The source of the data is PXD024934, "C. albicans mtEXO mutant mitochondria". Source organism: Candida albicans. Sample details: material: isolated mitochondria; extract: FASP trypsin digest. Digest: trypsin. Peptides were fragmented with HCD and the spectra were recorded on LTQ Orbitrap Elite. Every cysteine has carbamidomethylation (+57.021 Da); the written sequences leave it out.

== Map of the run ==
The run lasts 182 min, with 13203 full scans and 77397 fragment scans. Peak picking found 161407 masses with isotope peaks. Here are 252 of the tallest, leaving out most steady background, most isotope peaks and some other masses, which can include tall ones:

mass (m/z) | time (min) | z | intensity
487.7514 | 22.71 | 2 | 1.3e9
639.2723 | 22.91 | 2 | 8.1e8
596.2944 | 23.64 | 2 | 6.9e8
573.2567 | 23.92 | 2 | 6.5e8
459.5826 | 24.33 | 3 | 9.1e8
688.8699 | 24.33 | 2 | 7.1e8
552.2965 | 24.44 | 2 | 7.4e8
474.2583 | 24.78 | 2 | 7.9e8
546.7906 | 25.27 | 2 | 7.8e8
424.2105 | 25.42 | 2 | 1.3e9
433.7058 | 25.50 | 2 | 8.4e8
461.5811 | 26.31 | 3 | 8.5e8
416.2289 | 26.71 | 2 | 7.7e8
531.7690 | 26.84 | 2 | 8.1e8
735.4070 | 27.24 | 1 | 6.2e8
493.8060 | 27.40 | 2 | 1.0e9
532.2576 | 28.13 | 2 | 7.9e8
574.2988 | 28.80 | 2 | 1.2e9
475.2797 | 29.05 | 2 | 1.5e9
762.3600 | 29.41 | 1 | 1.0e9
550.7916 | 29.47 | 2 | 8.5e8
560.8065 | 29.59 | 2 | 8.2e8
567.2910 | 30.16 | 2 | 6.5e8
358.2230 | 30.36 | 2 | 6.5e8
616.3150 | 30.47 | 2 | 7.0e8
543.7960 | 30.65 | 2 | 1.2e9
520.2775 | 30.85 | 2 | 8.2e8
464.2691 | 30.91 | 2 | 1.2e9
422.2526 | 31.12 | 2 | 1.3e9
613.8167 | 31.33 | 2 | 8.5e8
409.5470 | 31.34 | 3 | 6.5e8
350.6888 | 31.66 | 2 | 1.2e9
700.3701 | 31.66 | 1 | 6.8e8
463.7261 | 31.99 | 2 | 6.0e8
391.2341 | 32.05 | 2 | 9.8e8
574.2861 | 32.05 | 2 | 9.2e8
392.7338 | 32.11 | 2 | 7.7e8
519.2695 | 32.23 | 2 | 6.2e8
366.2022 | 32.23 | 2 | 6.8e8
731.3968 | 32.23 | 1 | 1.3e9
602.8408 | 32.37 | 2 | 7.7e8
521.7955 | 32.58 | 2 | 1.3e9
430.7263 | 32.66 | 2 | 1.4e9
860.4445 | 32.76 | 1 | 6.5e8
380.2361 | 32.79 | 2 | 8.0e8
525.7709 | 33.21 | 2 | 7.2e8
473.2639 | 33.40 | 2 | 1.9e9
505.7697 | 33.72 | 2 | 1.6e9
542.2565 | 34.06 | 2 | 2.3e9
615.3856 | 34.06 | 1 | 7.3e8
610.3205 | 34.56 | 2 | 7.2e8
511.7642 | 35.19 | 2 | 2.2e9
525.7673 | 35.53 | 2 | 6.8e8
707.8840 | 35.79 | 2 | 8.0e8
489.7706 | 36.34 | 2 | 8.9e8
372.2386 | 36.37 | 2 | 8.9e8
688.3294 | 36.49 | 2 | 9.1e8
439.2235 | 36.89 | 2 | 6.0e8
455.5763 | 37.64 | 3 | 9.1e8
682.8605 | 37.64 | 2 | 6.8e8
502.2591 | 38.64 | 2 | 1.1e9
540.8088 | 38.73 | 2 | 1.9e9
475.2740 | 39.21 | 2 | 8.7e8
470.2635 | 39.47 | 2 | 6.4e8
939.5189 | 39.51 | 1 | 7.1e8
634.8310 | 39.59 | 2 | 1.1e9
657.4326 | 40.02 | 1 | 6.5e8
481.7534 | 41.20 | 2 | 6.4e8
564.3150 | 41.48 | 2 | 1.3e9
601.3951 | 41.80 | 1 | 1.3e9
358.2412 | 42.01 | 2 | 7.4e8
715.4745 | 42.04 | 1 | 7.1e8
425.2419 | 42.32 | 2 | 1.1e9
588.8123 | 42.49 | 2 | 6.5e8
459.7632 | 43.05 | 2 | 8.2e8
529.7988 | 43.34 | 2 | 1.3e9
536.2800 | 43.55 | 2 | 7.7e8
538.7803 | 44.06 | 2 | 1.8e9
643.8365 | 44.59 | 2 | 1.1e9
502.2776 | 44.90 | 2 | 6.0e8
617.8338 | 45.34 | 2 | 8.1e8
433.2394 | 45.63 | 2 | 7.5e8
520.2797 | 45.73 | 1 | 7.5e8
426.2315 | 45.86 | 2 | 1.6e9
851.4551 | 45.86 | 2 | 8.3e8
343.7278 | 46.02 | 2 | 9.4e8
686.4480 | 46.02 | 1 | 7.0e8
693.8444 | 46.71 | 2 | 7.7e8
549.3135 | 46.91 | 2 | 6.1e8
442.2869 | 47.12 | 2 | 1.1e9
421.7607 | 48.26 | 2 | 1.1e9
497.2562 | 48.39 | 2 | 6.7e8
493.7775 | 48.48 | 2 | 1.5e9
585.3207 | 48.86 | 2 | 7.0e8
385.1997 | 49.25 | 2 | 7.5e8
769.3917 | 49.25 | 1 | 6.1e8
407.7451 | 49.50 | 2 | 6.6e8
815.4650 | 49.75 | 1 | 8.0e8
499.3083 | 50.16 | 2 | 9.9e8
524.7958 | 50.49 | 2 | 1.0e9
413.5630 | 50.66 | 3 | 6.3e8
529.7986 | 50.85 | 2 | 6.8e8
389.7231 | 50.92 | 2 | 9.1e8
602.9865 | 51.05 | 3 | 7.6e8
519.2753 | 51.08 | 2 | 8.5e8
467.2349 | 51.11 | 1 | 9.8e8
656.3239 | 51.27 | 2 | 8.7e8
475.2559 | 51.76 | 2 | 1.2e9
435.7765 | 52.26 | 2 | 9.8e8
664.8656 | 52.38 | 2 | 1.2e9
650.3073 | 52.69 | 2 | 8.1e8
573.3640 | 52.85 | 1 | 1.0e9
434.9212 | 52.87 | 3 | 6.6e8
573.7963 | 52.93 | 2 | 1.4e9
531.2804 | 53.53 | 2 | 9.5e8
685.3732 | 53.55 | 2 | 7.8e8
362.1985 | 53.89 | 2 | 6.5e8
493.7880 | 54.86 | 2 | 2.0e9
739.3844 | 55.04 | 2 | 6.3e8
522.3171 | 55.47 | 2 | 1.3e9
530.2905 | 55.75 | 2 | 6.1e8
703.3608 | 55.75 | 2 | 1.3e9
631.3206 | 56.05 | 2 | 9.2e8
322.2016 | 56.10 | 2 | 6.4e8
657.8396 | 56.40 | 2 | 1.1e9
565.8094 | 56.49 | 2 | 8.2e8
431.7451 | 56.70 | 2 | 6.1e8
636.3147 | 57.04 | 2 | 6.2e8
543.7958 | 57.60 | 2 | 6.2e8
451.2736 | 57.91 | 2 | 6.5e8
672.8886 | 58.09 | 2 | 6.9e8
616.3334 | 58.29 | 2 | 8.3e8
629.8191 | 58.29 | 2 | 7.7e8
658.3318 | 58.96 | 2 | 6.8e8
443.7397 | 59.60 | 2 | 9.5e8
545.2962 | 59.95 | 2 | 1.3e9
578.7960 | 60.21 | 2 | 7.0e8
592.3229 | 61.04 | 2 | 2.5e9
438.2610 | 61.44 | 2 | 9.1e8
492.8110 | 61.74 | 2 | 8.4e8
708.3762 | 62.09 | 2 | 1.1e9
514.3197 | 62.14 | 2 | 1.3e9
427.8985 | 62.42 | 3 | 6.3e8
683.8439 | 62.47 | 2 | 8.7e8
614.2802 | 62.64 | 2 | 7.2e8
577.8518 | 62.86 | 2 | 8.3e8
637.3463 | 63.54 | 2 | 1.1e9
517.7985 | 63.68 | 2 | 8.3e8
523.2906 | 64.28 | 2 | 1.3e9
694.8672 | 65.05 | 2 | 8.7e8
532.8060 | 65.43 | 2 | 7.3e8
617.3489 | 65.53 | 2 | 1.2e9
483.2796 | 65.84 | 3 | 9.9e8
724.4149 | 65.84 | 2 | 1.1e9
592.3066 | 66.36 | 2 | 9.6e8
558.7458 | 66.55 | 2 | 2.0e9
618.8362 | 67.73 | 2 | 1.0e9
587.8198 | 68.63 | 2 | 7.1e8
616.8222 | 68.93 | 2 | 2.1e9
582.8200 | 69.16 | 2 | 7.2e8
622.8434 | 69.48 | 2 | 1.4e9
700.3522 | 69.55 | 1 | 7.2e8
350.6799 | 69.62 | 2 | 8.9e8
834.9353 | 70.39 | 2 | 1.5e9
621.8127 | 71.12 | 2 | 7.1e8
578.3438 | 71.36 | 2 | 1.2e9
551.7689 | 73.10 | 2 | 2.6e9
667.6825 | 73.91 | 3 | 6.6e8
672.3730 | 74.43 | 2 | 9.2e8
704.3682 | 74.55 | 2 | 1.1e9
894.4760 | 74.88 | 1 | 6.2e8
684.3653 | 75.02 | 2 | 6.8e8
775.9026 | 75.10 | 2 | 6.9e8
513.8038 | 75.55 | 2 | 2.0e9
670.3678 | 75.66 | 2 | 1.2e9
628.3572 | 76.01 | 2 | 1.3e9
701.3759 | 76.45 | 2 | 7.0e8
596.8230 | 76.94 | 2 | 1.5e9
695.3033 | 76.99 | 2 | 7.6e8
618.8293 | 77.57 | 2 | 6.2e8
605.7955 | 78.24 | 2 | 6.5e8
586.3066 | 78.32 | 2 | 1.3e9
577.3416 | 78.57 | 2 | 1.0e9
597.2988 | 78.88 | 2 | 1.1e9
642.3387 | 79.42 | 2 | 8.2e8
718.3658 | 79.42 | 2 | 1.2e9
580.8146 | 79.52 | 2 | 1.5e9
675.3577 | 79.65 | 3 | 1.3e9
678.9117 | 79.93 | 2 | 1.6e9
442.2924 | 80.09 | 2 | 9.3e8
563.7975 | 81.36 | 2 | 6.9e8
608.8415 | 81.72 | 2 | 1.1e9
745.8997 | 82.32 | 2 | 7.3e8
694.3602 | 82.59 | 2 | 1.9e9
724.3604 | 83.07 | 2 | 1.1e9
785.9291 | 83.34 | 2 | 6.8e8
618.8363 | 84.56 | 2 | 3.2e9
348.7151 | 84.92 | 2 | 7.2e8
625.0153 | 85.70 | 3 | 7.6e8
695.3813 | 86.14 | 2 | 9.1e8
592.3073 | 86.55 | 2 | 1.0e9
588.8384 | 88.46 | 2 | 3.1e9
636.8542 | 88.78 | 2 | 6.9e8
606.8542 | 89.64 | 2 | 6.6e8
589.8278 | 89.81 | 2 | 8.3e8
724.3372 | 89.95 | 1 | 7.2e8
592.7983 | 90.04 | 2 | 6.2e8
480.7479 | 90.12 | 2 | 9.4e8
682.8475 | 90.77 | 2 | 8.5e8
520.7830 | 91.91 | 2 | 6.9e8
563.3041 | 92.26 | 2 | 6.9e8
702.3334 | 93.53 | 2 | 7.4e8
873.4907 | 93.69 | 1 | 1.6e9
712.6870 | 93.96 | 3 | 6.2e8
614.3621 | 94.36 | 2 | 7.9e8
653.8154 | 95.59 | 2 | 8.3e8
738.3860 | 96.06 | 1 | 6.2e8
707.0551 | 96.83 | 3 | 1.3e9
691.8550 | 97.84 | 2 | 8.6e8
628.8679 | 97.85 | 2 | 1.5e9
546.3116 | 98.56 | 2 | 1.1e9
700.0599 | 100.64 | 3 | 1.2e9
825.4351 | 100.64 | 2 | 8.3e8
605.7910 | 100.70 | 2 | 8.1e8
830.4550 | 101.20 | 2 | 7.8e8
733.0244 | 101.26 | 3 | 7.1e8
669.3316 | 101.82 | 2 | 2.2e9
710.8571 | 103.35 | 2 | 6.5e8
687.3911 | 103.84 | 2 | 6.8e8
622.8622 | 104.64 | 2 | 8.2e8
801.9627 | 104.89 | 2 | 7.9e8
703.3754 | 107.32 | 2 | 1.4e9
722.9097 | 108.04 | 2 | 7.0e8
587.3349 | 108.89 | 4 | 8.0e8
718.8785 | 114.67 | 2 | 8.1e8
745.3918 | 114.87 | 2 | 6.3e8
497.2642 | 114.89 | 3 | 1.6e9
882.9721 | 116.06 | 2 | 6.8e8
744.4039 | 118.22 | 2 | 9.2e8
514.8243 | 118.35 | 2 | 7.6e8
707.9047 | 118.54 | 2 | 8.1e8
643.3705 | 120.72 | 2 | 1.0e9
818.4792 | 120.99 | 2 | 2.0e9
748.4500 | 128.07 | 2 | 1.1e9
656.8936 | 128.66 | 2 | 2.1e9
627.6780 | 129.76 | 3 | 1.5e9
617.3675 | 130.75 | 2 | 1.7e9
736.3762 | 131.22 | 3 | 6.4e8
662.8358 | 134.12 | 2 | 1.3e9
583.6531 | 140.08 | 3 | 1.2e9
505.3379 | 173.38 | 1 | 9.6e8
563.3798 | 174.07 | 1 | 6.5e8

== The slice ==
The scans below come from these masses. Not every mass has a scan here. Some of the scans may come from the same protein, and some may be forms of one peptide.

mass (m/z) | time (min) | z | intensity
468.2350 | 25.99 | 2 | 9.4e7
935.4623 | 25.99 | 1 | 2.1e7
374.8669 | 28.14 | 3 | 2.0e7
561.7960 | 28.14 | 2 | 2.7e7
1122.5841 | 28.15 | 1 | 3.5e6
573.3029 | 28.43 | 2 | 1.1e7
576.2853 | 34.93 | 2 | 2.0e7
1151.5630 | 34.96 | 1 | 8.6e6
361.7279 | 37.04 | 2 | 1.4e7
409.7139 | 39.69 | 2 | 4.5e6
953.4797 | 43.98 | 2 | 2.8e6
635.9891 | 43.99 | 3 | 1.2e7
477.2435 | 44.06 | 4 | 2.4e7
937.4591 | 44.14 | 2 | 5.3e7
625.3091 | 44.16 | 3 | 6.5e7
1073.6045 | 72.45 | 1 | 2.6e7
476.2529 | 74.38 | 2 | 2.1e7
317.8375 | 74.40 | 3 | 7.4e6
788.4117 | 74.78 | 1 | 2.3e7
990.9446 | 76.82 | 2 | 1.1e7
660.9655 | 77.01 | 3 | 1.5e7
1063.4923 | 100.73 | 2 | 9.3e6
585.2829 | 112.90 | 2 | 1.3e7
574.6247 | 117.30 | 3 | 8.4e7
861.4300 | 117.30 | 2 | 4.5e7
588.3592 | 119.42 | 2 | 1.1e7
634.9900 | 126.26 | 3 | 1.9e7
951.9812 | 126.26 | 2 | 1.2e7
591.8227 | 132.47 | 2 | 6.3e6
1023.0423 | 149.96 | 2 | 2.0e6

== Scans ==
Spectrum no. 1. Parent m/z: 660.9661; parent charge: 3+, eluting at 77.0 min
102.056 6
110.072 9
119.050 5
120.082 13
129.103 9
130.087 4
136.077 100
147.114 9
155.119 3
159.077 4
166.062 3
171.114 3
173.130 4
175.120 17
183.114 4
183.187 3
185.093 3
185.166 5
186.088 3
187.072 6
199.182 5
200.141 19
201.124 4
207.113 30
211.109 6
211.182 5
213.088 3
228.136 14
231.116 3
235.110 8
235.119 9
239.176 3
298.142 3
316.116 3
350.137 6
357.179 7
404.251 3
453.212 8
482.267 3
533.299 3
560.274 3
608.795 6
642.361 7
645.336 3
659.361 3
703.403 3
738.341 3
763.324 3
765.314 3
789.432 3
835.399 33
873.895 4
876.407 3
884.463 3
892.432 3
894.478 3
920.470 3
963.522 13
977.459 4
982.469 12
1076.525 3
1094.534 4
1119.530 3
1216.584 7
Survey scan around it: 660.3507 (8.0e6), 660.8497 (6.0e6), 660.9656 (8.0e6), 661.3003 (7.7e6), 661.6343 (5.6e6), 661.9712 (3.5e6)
Peak assignments: 175.120 y1, 453.212 y3, 738.341 y6, 835.399 y7, 982.469 y8, 1119.530 y9, 560.274 y9^2, 1216.584 y10, 608.795 y10^2, 873.895 y15^2, 235.110 b2, 350.137 b3, 765.314 b7, 207.113 a2, 159.077 internal AD-28, 171.114 internal GI, 187.072 internal AD, 235.119 internal PH, 316.116 internal DAE, 102.056 imm. E, 110.072 imm. H, 120.082 imm. F, 136.077 imm. Y
Peptide: YADAETNPHFPGIDYDR [firm, 99%]
Protein: Endoplasmic reticulum transmembrane protein (CAALFM_C400410WA, Q59UQ1)

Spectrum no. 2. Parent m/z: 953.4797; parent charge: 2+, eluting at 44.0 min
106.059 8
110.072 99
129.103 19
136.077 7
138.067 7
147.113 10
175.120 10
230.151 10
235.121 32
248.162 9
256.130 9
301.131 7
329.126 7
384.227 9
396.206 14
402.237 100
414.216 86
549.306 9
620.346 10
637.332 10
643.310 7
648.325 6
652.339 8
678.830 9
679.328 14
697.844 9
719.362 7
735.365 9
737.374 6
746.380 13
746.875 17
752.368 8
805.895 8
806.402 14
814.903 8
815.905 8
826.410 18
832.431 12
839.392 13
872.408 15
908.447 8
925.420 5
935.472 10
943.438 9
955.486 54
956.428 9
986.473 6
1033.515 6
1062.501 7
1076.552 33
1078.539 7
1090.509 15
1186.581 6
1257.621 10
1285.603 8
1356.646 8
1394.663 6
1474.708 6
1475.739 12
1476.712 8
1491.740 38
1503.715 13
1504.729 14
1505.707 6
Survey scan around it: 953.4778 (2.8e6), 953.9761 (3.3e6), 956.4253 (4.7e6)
Peak assignments: 147.113 y1, 248.162 y2, 402.237 y4, 549.306 y5, 620.346 y6, 735.365 y7, 986.473 y9, 1186.581 y11, 1257.621 y12, 1394.663 y13, 697.844 y13^2, 1491.740 y14, 746.380 y14^2, 814.903 y15^2, 414.216 b3, 648.325 b5, 719.362 b6, 806.402 b7, 1033.515 b9, 1285.603 b11, 643.310 b11^2, 1356.646 b12, 678.830 b12^2, 1503.715 b13, 752.368 b13^2, 129.103 y1-18, 230.151 y2-18, 384.227 y4-18, 1474.708 y14-17, 737.374 y14-18^2, 805.895 y15-18^2, 396.206 b3-18, 235.121 internal HP, 256.130 internal PGT, 301.131 internal YH, 110.072 imm. H, 136.077 imm. Y, 679.328 b12^2+i, 746.875 y14^2+i, 1504.729 b13+i
Peptide: IYHPHASINHDAFPGTK selected as M+1 [firm, 99%]
Protein: NTF2 domain-containing protein (CAALFM_C604290WA, A0A1D8PQC8)

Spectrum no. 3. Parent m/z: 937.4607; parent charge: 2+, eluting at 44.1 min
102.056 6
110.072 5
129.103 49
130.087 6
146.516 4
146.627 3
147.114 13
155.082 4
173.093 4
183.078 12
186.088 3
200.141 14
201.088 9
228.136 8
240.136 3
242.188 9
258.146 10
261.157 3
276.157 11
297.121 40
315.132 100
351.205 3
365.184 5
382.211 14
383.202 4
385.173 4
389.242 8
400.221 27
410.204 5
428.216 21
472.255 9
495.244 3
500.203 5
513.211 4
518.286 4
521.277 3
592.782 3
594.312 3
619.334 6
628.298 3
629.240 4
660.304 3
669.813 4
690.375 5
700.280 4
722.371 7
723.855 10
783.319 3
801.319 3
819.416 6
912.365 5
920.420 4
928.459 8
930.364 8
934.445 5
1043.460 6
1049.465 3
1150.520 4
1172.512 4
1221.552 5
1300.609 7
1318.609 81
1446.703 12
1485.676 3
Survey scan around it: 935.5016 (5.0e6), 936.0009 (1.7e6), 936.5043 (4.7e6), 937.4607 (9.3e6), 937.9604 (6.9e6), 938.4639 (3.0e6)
Peak assignments: 147.114 y1, 276.157 y2, 389.242 y3, 518.286 y4, 619.334 y5, 690.375 y6, 819.416 y7, 934.445 y8, 1049.465 y9, 1150.520 y10, 1221.552 y11, 1318.609 y12, 1446.703 y13, 723.855 y13^2, 201.088 b2, 315.132 b3, 428.216 b4, 592.782 b11^2, 628.298 b12^2, 1485.676 b14, 129.103 y1-18, 130.087 y1-17, 258.146 y2-18, 1300.609 y12-18, 183.078 b2-18, 297.121 b3-18, 410.204 b4-18, 669.813 b13-18^2, 102.056 a1, 173.093 a2, 400.221 a4, 928.459 parent-18^2, 186.088 internal AN, 200.141 internal NI-28, 228.136 internal NI, 242.188 internal IK, 385.173 internal PATD, 500.203 internal PATDD
Peptide: EANIKPATDDEATEIEK [firm, 99%]
Protein: Endoplasmic reticulum transmembrane protein (CAALFM_C400410WA, Q59UQ1)

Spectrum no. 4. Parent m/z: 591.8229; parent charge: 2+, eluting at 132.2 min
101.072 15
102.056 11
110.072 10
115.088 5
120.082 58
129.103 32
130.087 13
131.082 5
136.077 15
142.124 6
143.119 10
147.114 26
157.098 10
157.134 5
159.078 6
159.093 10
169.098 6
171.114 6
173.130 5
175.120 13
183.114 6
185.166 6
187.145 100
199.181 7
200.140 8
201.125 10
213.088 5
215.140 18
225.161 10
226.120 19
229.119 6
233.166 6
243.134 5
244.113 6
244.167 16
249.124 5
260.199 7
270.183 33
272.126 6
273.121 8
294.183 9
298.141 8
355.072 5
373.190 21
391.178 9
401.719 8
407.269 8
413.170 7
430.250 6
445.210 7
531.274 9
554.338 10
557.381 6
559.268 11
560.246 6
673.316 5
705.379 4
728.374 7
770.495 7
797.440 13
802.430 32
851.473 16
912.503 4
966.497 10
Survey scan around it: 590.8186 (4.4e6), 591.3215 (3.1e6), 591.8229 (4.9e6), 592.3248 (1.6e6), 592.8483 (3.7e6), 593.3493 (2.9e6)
Peak assignments: 147.114 y1, 260.199 y2, 407.269 y3, 554.338 y4, 797.440 y6, 159.078 b2, 273.121 b3, 129.103 y1-18, 130.087 y1-17, 131.082 a2, 391.178 internal GWF, 120.082 imm. F, 159.093 imm. W
Peptide: ASNIGWFFIK [firm, 99%]
Protein: NTF2 domain-containing protein (CAALFM_C604290WA, A0A1D8PQC8)

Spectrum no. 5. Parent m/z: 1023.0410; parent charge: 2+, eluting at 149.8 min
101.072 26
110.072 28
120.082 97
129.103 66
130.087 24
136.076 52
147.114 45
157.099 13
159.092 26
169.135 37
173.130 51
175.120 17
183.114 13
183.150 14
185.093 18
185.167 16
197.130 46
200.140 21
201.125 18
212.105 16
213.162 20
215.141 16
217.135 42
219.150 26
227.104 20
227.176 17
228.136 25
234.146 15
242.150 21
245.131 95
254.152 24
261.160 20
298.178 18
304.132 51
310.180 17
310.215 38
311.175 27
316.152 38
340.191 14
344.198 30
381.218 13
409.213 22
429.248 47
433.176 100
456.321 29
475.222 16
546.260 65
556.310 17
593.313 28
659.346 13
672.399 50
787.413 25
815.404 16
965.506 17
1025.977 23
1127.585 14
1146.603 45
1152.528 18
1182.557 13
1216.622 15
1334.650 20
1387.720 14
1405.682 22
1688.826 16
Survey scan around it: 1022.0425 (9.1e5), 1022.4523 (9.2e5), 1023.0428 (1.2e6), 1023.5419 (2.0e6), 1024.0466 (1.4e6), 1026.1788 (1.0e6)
Peak assignments: -
Peptide: no reliable match

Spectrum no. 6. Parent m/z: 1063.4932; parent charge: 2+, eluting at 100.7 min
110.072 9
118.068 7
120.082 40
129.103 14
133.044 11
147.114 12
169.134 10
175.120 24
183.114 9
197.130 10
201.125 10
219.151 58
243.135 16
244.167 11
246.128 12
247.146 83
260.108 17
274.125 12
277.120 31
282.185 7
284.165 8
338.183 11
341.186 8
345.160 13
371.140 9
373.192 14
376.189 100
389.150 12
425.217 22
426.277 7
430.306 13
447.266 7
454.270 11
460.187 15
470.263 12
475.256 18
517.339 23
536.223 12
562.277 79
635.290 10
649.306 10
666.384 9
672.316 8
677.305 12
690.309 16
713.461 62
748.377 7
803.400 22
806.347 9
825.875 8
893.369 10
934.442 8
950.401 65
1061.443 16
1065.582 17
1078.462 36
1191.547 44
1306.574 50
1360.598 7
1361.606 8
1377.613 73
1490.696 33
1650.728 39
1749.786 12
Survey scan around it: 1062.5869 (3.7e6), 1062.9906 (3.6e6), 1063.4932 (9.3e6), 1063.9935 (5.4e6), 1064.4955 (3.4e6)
Peak assignments: 175.120 y1, 338.183 y2, 425.217 y3, 562.277 y4, 677.305 y5, 806.347 y6, 950.401 y8, 1078.462 y9, 1191.547 y10, 1306.574 y11, 1377.613 y12, 1490.696 y13, 1650.728 y14, 825.875 y14^2, 1749.786 y15, 247.146 b2, 376.189 b3, 475.256 b4, 635.290 b5, 748.377 b6, 934.442 b8, 1061.443 y9-17, 219.151 a2, 447.266 a4, 246.128 internal CL-28, 260.108 internal VC, 274.125 internal CL, 277.120 internal FE, 345.160 internal CLA, 371.140 internal EVC-18, 373.192 internal VCL, 389.150 internal EVC, 460.187 internal CLAD, 536.223 internal FEVC, 110.072 imm. H, 120.082 imm. F, 133.044 imm. C(cam)
Peptide: VFEVCLADLQGSEDHSYR selected as M+1 [firm, 99%]
Protein: Small ribosomal subunit protein eS1 (RPS1, P40910)

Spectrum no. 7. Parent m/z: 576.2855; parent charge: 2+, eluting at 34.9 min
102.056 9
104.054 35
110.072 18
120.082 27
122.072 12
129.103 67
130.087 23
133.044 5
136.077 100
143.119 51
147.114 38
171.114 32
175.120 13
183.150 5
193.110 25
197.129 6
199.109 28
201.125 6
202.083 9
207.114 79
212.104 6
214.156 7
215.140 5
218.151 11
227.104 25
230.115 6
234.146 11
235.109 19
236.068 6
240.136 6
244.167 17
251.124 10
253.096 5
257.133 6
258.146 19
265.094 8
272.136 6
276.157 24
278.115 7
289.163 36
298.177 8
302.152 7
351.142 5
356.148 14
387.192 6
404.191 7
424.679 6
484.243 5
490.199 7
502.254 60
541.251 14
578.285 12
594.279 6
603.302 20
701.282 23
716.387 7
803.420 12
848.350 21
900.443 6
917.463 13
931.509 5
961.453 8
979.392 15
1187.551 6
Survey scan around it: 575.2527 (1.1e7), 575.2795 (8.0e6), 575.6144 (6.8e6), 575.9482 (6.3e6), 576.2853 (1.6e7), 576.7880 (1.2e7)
Peak assignments: 147.114 y1, 276.157 y2, 502.254 y4, 603.302 y5, 302.152 y5^2, 716.387 y6, 803.420 y7, 917.463 y8, 235.109 b2, 129.103 y1-18, 130.087 y1-17, 258.146 y2-18, 387.192 y3-18, 484.243 y4-18, 900.443 y8-17, 207.114 a2, 356.148 internal PEE, 102.056 imm. E, 136.077 imm. Y
Peptide: AYNSLTPEEK [firm, 99%]
Protein: Endoplasmic reticulum transmembrane protein (CAALFM_C400410WA, Q59UQ1)

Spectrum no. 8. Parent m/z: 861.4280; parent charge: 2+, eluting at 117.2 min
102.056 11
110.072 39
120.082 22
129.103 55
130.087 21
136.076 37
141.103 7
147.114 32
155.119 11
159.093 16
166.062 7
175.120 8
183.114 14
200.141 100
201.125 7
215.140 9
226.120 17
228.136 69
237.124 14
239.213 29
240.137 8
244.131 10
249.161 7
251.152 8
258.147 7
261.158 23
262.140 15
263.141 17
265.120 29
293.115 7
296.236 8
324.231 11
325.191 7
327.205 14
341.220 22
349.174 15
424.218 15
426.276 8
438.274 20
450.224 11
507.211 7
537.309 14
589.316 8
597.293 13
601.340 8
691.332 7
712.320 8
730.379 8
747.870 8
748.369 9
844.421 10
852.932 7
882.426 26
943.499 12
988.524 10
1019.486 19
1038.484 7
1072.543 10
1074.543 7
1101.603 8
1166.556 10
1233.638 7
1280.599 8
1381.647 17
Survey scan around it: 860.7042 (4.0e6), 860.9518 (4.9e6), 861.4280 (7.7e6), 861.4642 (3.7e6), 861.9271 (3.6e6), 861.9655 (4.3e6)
Peak assignments: 147.114 y1, 262.140 y2, 349.174 y3, 450.224 y4, 597.293 y5, 712.320 y6, 882.426 y8, 1019.486 y9, 1166.556 y10, 1280.599 y11, 1381.647 y12, 691.332 y12^2, 747.870 y13^2, 228.136 b2, 341.220 b3, 129.103 y1-18, 130.087 y1-17, 244.131 y2-18, 200.141 a2, 215.140 internal LT, 110.072 imm. H, 120.082 imm. F, 748.369 y13^2+i
Peptide: NLLTNFHGLDFTSDK [good, 90%]
Protein: Small ribosomal subunit protein eS1 (RPS1, P40910)

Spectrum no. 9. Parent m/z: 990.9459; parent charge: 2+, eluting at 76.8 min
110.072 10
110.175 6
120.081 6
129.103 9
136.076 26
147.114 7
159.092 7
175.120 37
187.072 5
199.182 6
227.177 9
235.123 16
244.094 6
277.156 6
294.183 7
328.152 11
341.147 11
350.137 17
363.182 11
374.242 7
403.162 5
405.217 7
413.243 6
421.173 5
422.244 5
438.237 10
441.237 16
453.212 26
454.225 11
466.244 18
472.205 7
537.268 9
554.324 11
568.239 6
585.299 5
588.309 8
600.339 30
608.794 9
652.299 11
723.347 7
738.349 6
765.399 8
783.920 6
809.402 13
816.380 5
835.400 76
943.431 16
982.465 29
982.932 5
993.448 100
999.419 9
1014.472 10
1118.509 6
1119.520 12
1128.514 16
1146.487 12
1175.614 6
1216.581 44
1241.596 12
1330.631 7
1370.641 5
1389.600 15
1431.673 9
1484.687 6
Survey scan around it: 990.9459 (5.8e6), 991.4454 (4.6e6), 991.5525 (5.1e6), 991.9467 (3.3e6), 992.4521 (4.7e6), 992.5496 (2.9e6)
The same neutral mass as scan 1, in a different charge state and at about the same time. Shared peaks include scan 1's y1, y3, y6, y7, y8, y9, y10 and y10^2.
Peak assignments: 175.120 y1, 453.212 y3, 568.239 y4, 738.349 y6, 835.400 y7, 982.465 y8, 1119.520 y9, 1216.581 y10, 608.794 y10^2, 1330.631 y11, 1431.673 y12, 816.380 y14^2, 350.137 b3, 421.173 b4, 999.419 b9, 1146.487 b10, 403.162 b4-18, 187.072 internal AD, 110.072 imm. H, 120.081 imm. F, 136.076 imm. Y
Peptide: YADAETNPHFPGIDYDR [firm, 99%]
Protein: Endoplasmic reticulum transmembrane protein (CAALFM_C400410WA, Q59UQ1)

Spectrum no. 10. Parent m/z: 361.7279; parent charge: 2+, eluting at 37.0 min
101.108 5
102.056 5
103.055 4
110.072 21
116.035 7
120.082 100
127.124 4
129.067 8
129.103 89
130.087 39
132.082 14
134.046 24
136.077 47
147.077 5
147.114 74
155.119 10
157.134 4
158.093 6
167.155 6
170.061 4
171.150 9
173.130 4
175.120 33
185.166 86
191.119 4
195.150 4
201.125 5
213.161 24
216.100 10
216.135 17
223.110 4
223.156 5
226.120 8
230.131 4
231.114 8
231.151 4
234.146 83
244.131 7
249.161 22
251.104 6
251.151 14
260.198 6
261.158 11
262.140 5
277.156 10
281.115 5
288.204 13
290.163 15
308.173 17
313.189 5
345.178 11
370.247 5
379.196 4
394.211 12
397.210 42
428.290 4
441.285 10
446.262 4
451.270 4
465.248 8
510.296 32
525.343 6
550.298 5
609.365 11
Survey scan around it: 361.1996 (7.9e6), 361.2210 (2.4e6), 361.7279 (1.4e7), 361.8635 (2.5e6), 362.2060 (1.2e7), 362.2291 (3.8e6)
Peak assignments: -
Peptide: unidentified

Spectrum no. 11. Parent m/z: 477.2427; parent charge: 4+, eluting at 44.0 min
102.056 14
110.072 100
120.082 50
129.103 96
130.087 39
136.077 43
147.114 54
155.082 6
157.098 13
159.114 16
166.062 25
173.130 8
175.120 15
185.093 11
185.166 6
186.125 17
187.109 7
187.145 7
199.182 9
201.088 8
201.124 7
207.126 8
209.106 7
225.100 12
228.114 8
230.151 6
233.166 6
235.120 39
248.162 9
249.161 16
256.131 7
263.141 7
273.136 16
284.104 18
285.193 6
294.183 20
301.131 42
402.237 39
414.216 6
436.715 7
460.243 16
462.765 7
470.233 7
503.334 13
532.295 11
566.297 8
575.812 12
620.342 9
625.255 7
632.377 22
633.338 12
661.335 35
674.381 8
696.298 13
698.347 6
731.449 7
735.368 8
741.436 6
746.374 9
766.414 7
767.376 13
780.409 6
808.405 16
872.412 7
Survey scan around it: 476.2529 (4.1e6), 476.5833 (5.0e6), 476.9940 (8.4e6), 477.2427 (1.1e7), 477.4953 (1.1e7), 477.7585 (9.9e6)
Peak assignments: 147.114 y1, 248.162 y2, 402.237 y4, 620.342 y6, 735.368 y7, 436.715 y8^2, 746.374 y14^2, 414.216 b3, 460.243 b8^2, 129.103 y1-18, 130.087 y1-17, 230.151 y2-18, 249.161 a2, 256.131 internal PGT, 110.072 imm. H, 120.082 imm. F, 136.077 imm. Y
Peptide: IYHPHASINHDAFPGTK selected as M+1 [firm, 98%]
Protein: NTF2 domain-containing protein (CAALFM_C604290WA, A0A1D8PQC8)

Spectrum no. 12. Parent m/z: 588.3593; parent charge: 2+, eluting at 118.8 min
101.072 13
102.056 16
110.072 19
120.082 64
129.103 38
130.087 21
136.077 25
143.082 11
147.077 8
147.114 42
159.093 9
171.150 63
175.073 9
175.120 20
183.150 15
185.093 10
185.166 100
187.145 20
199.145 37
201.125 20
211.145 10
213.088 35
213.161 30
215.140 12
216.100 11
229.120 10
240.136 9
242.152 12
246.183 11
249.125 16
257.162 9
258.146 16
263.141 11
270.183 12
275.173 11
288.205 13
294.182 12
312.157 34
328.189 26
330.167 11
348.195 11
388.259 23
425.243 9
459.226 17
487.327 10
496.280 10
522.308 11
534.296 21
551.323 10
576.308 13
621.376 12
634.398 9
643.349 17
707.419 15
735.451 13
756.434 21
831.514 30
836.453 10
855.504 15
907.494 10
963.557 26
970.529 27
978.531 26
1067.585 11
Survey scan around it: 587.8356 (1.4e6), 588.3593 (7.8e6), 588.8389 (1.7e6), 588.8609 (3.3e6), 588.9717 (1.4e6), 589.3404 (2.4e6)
Peak assignments: 147.114 y1, 275.173 y2, 388.259 y3, 487.327 y4, 634.398 y5, 735.451 y6, 963.557 y8, 213.161 b2, 328.189 b3, 129.103 y1-18, 130.087 y1-17, 257.162 y2-18, 258.146 y2-17, 185.166 a2, 312.157 internal DLT-18, 330.167 internal DLT, 348.195 internal TFV, 101.072 imm. Q, 120.082 imm. F
Peptide: IVDLTFVLQK [firm, 99%]
Protein: Endoplasmic reticulum transmembrane protein (CAALFM_C400410WA, Q59UQ1)

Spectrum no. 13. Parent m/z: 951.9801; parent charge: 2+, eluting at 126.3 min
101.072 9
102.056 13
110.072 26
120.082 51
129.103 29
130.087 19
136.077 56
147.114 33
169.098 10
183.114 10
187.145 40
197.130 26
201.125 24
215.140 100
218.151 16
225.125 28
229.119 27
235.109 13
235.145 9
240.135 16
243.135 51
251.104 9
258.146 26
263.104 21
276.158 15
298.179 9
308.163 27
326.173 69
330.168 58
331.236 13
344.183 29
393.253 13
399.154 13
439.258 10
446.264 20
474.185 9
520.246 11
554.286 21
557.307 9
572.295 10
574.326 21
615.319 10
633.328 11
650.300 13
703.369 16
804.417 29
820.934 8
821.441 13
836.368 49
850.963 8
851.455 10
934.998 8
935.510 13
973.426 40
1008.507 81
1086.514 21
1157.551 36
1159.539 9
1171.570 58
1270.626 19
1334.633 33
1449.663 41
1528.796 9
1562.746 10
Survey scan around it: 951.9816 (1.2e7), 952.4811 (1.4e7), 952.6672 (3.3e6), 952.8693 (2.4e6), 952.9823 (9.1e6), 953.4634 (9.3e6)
Peak assignments: 147.114 y1, 276.158 y2, 650.300 y6, 836.368 y8, 973.426 y9, 1086.514 y10, 1157.551 y11, 1270.626 y12, 820.934 y16^2, 263.104 b2, 520.246 b5, 633.328 b6, 129.103 y1-18, 130.087 y1-17, 258.146 y2-18, 615.319 b6-18, 235.109 a2, 102.056 imm. E, 110.072 imm. H, 120.082 imm. F, 821.441 y16^2+i
Peptide: FDLGSLLALHGEGSTEEK [firm, 99%]
Protein: Small ribosomal subunit protein eS1 (RPS1, P40910)

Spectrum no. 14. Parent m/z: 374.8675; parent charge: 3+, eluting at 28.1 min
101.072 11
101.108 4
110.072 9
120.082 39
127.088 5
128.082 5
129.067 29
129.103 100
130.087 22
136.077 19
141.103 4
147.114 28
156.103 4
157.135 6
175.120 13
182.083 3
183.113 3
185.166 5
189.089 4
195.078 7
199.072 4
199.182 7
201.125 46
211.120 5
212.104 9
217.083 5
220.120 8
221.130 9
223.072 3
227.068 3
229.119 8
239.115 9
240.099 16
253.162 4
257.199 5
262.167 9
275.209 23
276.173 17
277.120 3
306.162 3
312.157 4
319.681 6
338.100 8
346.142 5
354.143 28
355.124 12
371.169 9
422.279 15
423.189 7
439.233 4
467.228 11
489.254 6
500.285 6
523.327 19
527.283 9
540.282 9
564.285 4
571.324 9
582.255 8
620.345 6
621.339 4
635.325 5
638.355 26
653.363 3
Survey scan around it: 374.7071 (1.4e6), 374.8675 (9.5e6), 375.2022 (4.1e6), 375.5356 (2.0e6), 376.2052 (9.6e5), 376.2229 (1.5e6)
Peak assignments: 147.114 y1, 275.209 y2, 422.279 y3, 523.327 y4, 262.167 y4^2, 638.355 y5, 319.681 y5^2, 129.103 y1-18, 130.087 y1-17, 257.199 y2-18, 253.162 y4-18^2, 620.345 y5-18, 489.254 y8-17^2, 239.115 b2-18, 240.099 b2-17, 354.143 b3-18, 355.124 b3-17, 467.228 b4-18, 582.255 b5-18, 101.072 a1, 189.089 internal DT-28, 199.072 internal DT-18, 201.125 internal DI-28, 217.083 internal DT, 229.119 internal DI, 276.173 internal FK, 101.108 imm. K, 120.082 imm. F
Peptide: QQDIDTFKK [firm, 99%]
Protein: Endoplasmic reticulum transmembrane protein (CAALFM_C400410WA, Q59UQ1)

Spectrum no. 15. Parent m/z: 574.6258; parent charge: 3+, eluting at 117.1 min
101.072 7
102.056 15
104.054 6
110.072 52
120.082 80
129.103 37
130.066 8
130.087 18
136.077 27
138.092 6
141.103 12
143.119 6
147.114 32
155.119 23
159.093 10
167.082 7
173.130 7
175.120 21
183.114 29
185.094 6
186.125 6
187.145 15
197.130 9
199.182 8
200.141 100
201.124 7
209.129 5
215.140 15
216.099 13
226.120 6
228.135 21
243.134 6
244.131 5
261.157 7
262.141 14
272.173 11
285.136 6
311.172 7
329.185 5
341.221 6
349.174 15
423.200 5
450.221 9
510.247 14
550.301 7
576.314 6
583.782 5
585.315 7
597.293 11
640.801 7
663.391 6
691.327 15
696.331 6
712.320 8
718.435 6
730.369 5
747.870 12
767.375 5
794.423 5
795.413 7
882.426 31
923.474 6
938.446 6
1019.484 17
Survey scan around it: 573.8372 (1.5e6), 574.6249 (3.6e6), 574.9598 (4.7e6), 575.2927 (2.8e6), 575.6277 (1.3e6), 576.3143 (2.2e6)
The same neutral mass as scan 8, in a different charge state and at about the same time. Shared peaks include scan 8's y3, y4, y5, y6, y8, y9, y12^2 and y13^2.
Peak assignments: 147.114 y1, 262.141 y2, 349.174 y3, 450.221 y4, 597.293 y5, 712.320 y6, 882.426 y8, 1019.484 y9, 510.247 y9^2, 583.782 y10^2, 640.801 y11^2, 691.327 y12^2, 747.870 y13^2, 228.135 b2, 341.221 b3, 129.103 y1-18, 130.087 y1-17, 244.131 y2-18, 795.413 y14-18^2, 200.141 a2, 187.145 internal LT-28, 197.130 internal LT-18, 215.140 internal LT, 216.099 internal TN, 285.136 internal FH, 311.172 internal LTN-18, 329.185 internal LTN, 423.200 internal HGLD, 110.072 imm. H, 120.082 imm. F
Peptide: NLLTNFHGLDFTSDK [firm, 99%]
Protein: Small ribosomal subunit protein eS1 (RPS1, P40910)

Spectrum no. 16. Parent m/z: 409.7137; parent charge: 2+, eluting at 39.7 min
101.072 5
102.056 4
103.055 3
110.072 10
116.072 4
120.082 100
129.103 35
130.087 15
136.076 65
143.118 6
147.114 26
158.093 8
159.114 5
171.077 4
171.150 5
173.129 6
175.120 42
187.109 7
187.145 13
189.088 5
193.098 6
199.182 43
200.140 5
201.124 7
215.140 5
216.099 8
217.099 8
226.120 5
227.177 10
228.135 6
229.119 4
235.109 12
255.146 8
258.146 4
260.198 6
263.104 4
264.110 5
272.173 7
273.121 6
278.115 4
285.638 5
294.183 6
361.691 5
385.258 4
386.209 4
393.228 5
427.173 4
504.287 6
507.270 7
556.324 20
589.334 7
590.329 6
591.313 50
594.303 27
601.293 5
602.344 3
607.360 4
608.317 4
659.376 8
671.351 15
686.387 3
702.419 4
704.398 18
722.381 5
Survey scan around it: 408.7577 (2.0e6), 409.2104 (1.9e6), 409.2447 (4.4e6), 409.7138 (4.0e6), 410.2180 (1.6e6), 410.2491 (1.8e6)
Peak assignments: 175.120 y1, 272.173 y2, 385.258 y3, 556.324 y5, 671.351 y6, 263.104 b2, 158.093 y1-17, 255.146 y2-17, 235.109 a2, 120.082 imm. F
Peptide: FDGNLPR [good, 95%]
Protein: Golgi apparatus membrane protein TVP18 (TVP18, Q5APC0)

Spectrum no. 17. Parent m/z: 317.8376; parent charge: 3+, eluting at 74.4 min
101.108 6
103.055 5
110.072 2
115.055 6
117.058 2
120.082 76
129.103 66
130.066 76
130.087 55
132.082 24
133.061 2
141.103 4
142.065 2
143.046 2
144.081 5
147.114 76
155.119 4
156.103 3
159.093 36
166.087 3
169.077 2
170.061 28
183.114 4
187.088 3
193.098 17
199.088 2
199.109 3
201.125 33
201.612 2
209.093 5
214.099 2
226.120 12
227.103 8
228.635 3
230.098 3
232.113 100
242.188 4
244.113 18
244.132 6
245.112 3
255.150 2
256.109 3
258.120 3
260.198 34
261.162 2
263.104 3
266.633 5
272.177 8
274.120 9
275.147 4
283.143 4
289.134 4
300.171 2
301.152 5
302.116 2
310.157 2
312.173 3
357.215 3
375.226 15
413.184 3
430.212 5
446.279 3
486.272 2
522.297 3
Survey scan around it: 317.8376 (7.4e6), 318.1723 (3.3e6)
Peak assignments: 147.114 y1, 260.198 y2, 375.226 y3, 522.297 y4, 244.132 b2, 430.212 b3, 129.103 y1-18, 130.087 y1-17, 242.188 y2-18, 357.215 y3-18, 226.120 b2-18, 227.103 b2-17, 413.184 b3-17, 101.108 a1, 120.082 imm. F, 159.093 imm. W
Peptide: KDWFDIK [firm, 99%]
Protein: Small ribosomal subunit protein eS1 (RPS1, P40910)

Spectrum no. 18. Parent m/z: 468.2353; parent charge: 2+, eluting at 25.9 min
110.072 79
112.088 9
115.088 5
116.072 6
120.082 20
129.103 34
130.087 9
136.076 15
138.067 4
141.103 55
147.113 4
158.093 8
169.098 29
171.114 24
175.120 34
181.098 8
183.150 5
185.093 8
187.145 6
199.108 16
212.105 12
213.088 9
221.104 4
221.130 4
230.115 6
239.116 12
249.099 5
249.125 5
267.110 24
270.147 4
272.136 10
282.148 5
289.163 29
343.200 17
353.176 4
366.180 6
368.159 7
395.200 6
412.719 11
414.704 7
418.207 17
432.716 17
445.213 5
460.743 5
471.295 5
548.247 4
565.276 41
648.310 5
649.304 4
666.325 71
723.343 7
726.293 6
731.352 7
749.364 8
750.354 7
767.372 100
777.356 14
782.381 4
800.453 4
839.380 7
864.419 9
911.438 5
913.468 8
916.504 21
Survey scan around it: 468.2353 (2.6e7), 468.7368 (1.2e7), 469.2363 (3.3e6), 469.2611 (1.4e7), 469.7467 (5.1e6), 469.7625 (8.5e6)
Peak assignments: 175.120 y1, 289.163 y2, 418.207 y3, 565.276 y4, 666.325 y5, 767.372 y6, 864.419 y7, 432.716 y7^2, 169.098 b2, 270.147 b3, 158.093 y1-17, 272.136 y2-17, 548.247 y4-17, 648.310 y5-18, 649.304 y5-17, 749.364 y6-18, 141.103 a2, 171.114 internal PT-28, 181.098 internal PT-18, 199.108 internal PT, 221.130 internal TF-28, 249.125 internal TF, 112.088 imm. R-17, 120.082 imm. F
Peptide: APTTFENR [firm, 99%]
Protein: Small ribosomal subunit protein eS1 (RPS1, P40910)

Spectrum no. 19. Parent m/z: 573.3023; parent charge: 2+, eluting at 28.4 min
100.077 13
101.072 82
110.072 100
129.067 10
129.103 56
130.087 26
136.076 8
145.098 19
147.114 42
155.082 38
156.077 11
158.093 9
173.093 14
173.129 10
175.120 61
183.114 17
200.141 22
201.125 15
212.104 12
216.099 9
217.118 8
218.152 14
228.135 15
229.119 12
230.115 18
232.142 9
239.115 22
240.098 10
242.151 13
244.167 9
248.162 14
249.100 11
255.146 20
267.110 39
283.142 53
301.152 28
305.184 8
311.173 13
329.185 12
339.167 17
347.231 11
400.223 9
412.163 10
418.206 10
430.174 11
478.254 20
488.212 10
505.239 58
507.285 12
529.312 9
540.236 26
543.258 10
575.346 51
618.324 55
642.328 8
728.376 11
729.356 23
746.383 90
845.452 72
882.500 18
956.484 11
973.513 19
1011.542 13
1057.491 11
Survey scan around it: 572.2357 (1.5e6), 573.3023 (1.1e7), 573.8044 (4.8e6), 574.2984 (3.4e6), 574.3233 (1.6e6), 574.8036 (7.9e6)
Peak assignments: 175.120 y1, 418.206 y3, 505.239 y4, 618.324 y5, 746.383 y6, 845.452 y7, 973.513 y8, 173.093 b2, 301.152 b3, 400.223 b4, 158.093 y1-17, 488.212 y4-17, 728.376 y6-18, 729.356 y6-17, 956.484 y8-17, 478.254 y8-18^2, 155.082 b2-18, 283.142 b3-18, 145.098 a2, 173.129 internal LS-28, 183.114 internal LS-18, 200.141 internal QV-28, 201.125 internal LS, 212.104 internal TQ-18, 216.099 internal SQ, 228.135 internal QV, 230.115 internal TQ, 242.151 internal QL, 311.173 internal TQV-18, 329.185 internal TQV, 101.072 imm. Q
Peptide: ATQVQLSQDR [firm, 99%]
Protein: NTF2 domain-containing protein (CAALFM_C604290WA, A0A1D8PQC8)

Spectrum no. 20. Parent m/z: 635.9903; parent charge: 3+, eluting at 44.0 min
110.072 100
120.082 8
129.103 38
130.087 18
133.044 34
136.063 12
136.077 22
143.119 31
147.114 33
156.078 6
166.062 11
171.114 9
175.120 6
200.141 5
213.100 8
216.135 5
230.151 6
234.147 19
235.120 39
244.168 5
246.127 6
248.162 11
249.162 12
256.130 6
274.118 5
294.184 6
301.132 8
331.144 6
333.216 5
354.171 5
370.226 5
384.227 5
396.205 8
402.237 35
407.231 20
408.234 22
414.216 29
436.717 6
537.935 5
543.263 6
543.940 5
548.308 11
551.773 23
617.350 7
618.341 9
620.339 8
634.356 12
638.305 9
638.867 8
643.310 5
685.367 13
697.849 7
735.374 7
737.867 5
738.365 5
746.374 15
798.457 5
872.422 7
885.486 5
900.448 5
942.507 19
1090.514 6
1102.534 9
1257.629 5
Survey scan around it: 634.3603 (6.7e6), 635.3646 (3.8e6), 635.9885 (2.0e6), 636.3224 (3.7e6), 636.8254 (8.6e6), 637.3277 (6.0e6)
Peak assignments: 147.114 y1, 248.162 y2, 402.237 y4, 620.339 y6, 735.374 y7, 436.717 y8^2, 1257.629 y12, 697.849 y13^2, 746.374 y14^2, 414.216 b3, 643.310 b11^2, 129.103 y1-18, 130.087 y1-17, 230.151 y2-18, 384.227 y4-18, 737.867 y14-17^2, 396.205 b3-18, 249.162 a2, 235.120 internal HP, 256.130 internal PGT, 301.132 internal YH, 110.072 imm. H, 120.082 imm. F, 136.077 imm. Y, 738.365 y14-17^2+i
Peptide: IYHPHASINHDAFPGTK selected as M+1 [firm, 99%]
Protein: NTF2 domain-containing protein (CAALFM_C604290WA, A0A1D8PQC8)

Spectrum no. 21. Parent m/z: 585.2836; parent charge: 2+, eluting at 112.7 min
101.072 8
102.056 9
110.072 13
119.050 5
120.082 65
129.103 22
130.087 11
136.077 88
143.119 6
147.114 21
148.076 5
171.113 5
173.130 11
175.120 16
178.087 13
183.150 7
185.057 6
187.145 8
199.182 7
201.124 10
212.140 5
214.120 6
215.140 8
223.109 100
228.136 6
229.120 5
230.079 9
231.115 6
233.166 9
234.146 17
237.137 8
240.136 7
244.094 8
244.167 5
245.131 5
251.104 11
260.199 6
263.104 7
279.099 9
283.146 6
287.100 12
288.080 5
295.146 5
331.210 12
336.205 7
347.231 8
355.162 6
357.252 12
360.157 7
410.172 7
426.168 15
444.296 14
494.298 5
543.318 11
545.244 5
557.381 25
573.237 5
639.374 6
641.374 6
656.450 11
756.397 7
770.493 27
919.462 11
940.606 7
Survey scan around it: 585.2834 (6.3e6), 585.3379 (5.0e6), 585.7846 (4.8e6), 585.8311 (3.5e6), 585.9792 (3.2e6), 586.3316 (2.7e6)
Peak assignments: 147.114 y1, 234.146 y2, 347.231 y3, 494.298 y4, 641.374 y5, 756.397 y6, 919.462 y7, 251.104 b2, 129.103 y1-18, 130.087 y1-17, 223.109 a2, 173.130 internal IS-28, 201.124 internal IS, 263.104 internal DF, 279.099 internal YD, 295.146 internal FF, 410.172 internal DFF, 426.168 internal YDF, 573.237 internal YDFF, 120.082 imm. F, 136.077 imm. Y
Peptide: SYYDFFISK [firm, 99%]
Protein: NTF2 domain-containing protein (CAALFM_C604290WA, A0A1D8PQC8)

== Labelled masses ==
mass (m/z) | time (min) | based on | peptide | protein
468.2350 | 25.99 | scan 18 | APTTFENR | RPS1
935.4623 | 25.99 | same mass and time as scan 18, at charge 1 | APTTFENR | RPS1
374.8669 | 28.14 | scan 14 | QQDIDTFKK | Endoplasmic reticulum transmembrane protein (Q59UQ1)
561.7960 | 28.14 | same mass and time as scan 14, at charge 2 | QQDIDTFKK | Endoplasmic reticulum transmembrane protein (Q59UQ1)
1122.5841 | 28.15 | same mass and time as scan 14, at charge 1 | QQDIDTFKK | Endoplasmic reticulum transmembrane protein (Q59UQ1)
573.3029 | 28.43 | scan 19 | ATQVQLSQDR | NTF2 domain-containing protein (A0A1D8PQC8)
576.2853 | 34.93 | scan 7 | AYNSLTPEEK | Endoplasmic reticulum transmembrane protein (Q59UQ1)
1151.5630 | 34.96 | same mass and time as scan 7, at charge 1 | AYNSLTPEEK | Endoplasmic reticulum transmembrane protein (Q59UQ1)
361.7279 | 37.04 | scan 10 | unlabelled | -
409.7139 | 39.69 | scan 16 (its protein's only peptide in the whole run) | FDGNLPR | TVP18 (rests on one peptide)
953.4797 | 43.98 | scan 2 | IYHPHASINHDAFPGTK selected as M+1 | NTF2 domain-containing protein (A0A1D8PQC8)
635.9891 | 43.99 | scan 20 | IYHPHASINHDAFPGTK selected as M+1 | NTF2 domain-containing protein (A0A1D8PQC8)
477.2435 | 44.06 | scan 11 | IYHPHASINHDAFPGTK selected as M+1 | NTF2 domain-containing protein (A0A1D8PQC8)
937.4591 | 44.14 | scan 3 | EANIKPATDDEATEIEK | Endoplasmic reticulum transmembrane protein (Q59UQ1)
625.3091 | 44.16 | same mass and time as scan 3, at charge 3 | EANIKPATDDEATEIEK | Endoplasmic reticulum transmembrane protein (Q59UQ1)
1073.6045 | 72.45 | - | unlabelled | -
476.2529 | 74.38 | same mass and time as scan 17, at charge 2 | KDWFDIK | RPS1
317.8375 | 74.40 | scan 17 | KDWFDIK | RPS1
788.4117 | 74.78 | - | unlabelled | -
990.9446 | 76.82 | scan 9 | YADAETNPHFPGIDYDR | Endoplasmic reticulum transmembrane protein (Q59UQ1)
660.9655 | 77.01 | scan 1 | YADAETNPHFPGIDYDR | Endoplasmic reticulum transmembrane protein (Q59UQ1)
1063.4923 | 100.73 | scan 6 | VFEVCLADLQGSEDHSYR selected as M+1 | RPS1
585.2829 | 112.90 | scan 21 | SYYDFFISK | NTF2 domain-containing protein (A0A1D8PQC8)
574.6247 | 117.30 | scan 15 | NLLTNFHGLDFTSDK | RPS1
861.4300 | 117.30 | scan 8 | NLLTNFHGLDFTSDK | RPS1
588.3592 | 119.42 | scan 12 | IVDLTFVLQK | Endoplasmic reticulum transmembrane protein (Q59UQ1)
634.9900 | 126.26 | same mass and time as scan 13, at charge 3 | FDLGSLLALHGEGSTEEK | RPS1
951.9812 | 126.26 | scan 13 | FDLGSLLALHGEGSTEEK | RPS1
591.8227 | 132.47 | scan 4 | ASNIGWFFIK | NTF2 domain-containing protein (A0A1D8PQC8)
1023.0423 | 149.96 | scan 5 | unlabelled | -

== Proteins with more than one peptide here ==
- Scans 1, 3, 7, 9, 12 and 14: 5 peptides of Endoplasmic reticulum transmembrane protein (CAALFM_C400410WA, Q59UQ1). These scans cover residues 34-43, 72-88, 131-147, 156-164 and 172-181 of its 186 residues.
- Scans 2, 4, 11, 19, 20 and 21: 4 peptides of NTF2 domain-containing protein (CAALFM_C604290WA, A0A1D8PQC8). These scans cover residues 46-74 and 81-97 of its 622 residues.
- Scans 6, 8, 13, 15, 17 and 18: 5 peptides of Small ribosomal subunit protein eS1 (RPS1, P40910). These scans cover residues 27-41, 65-82, 95-109 and 223-240 of its 256 residues.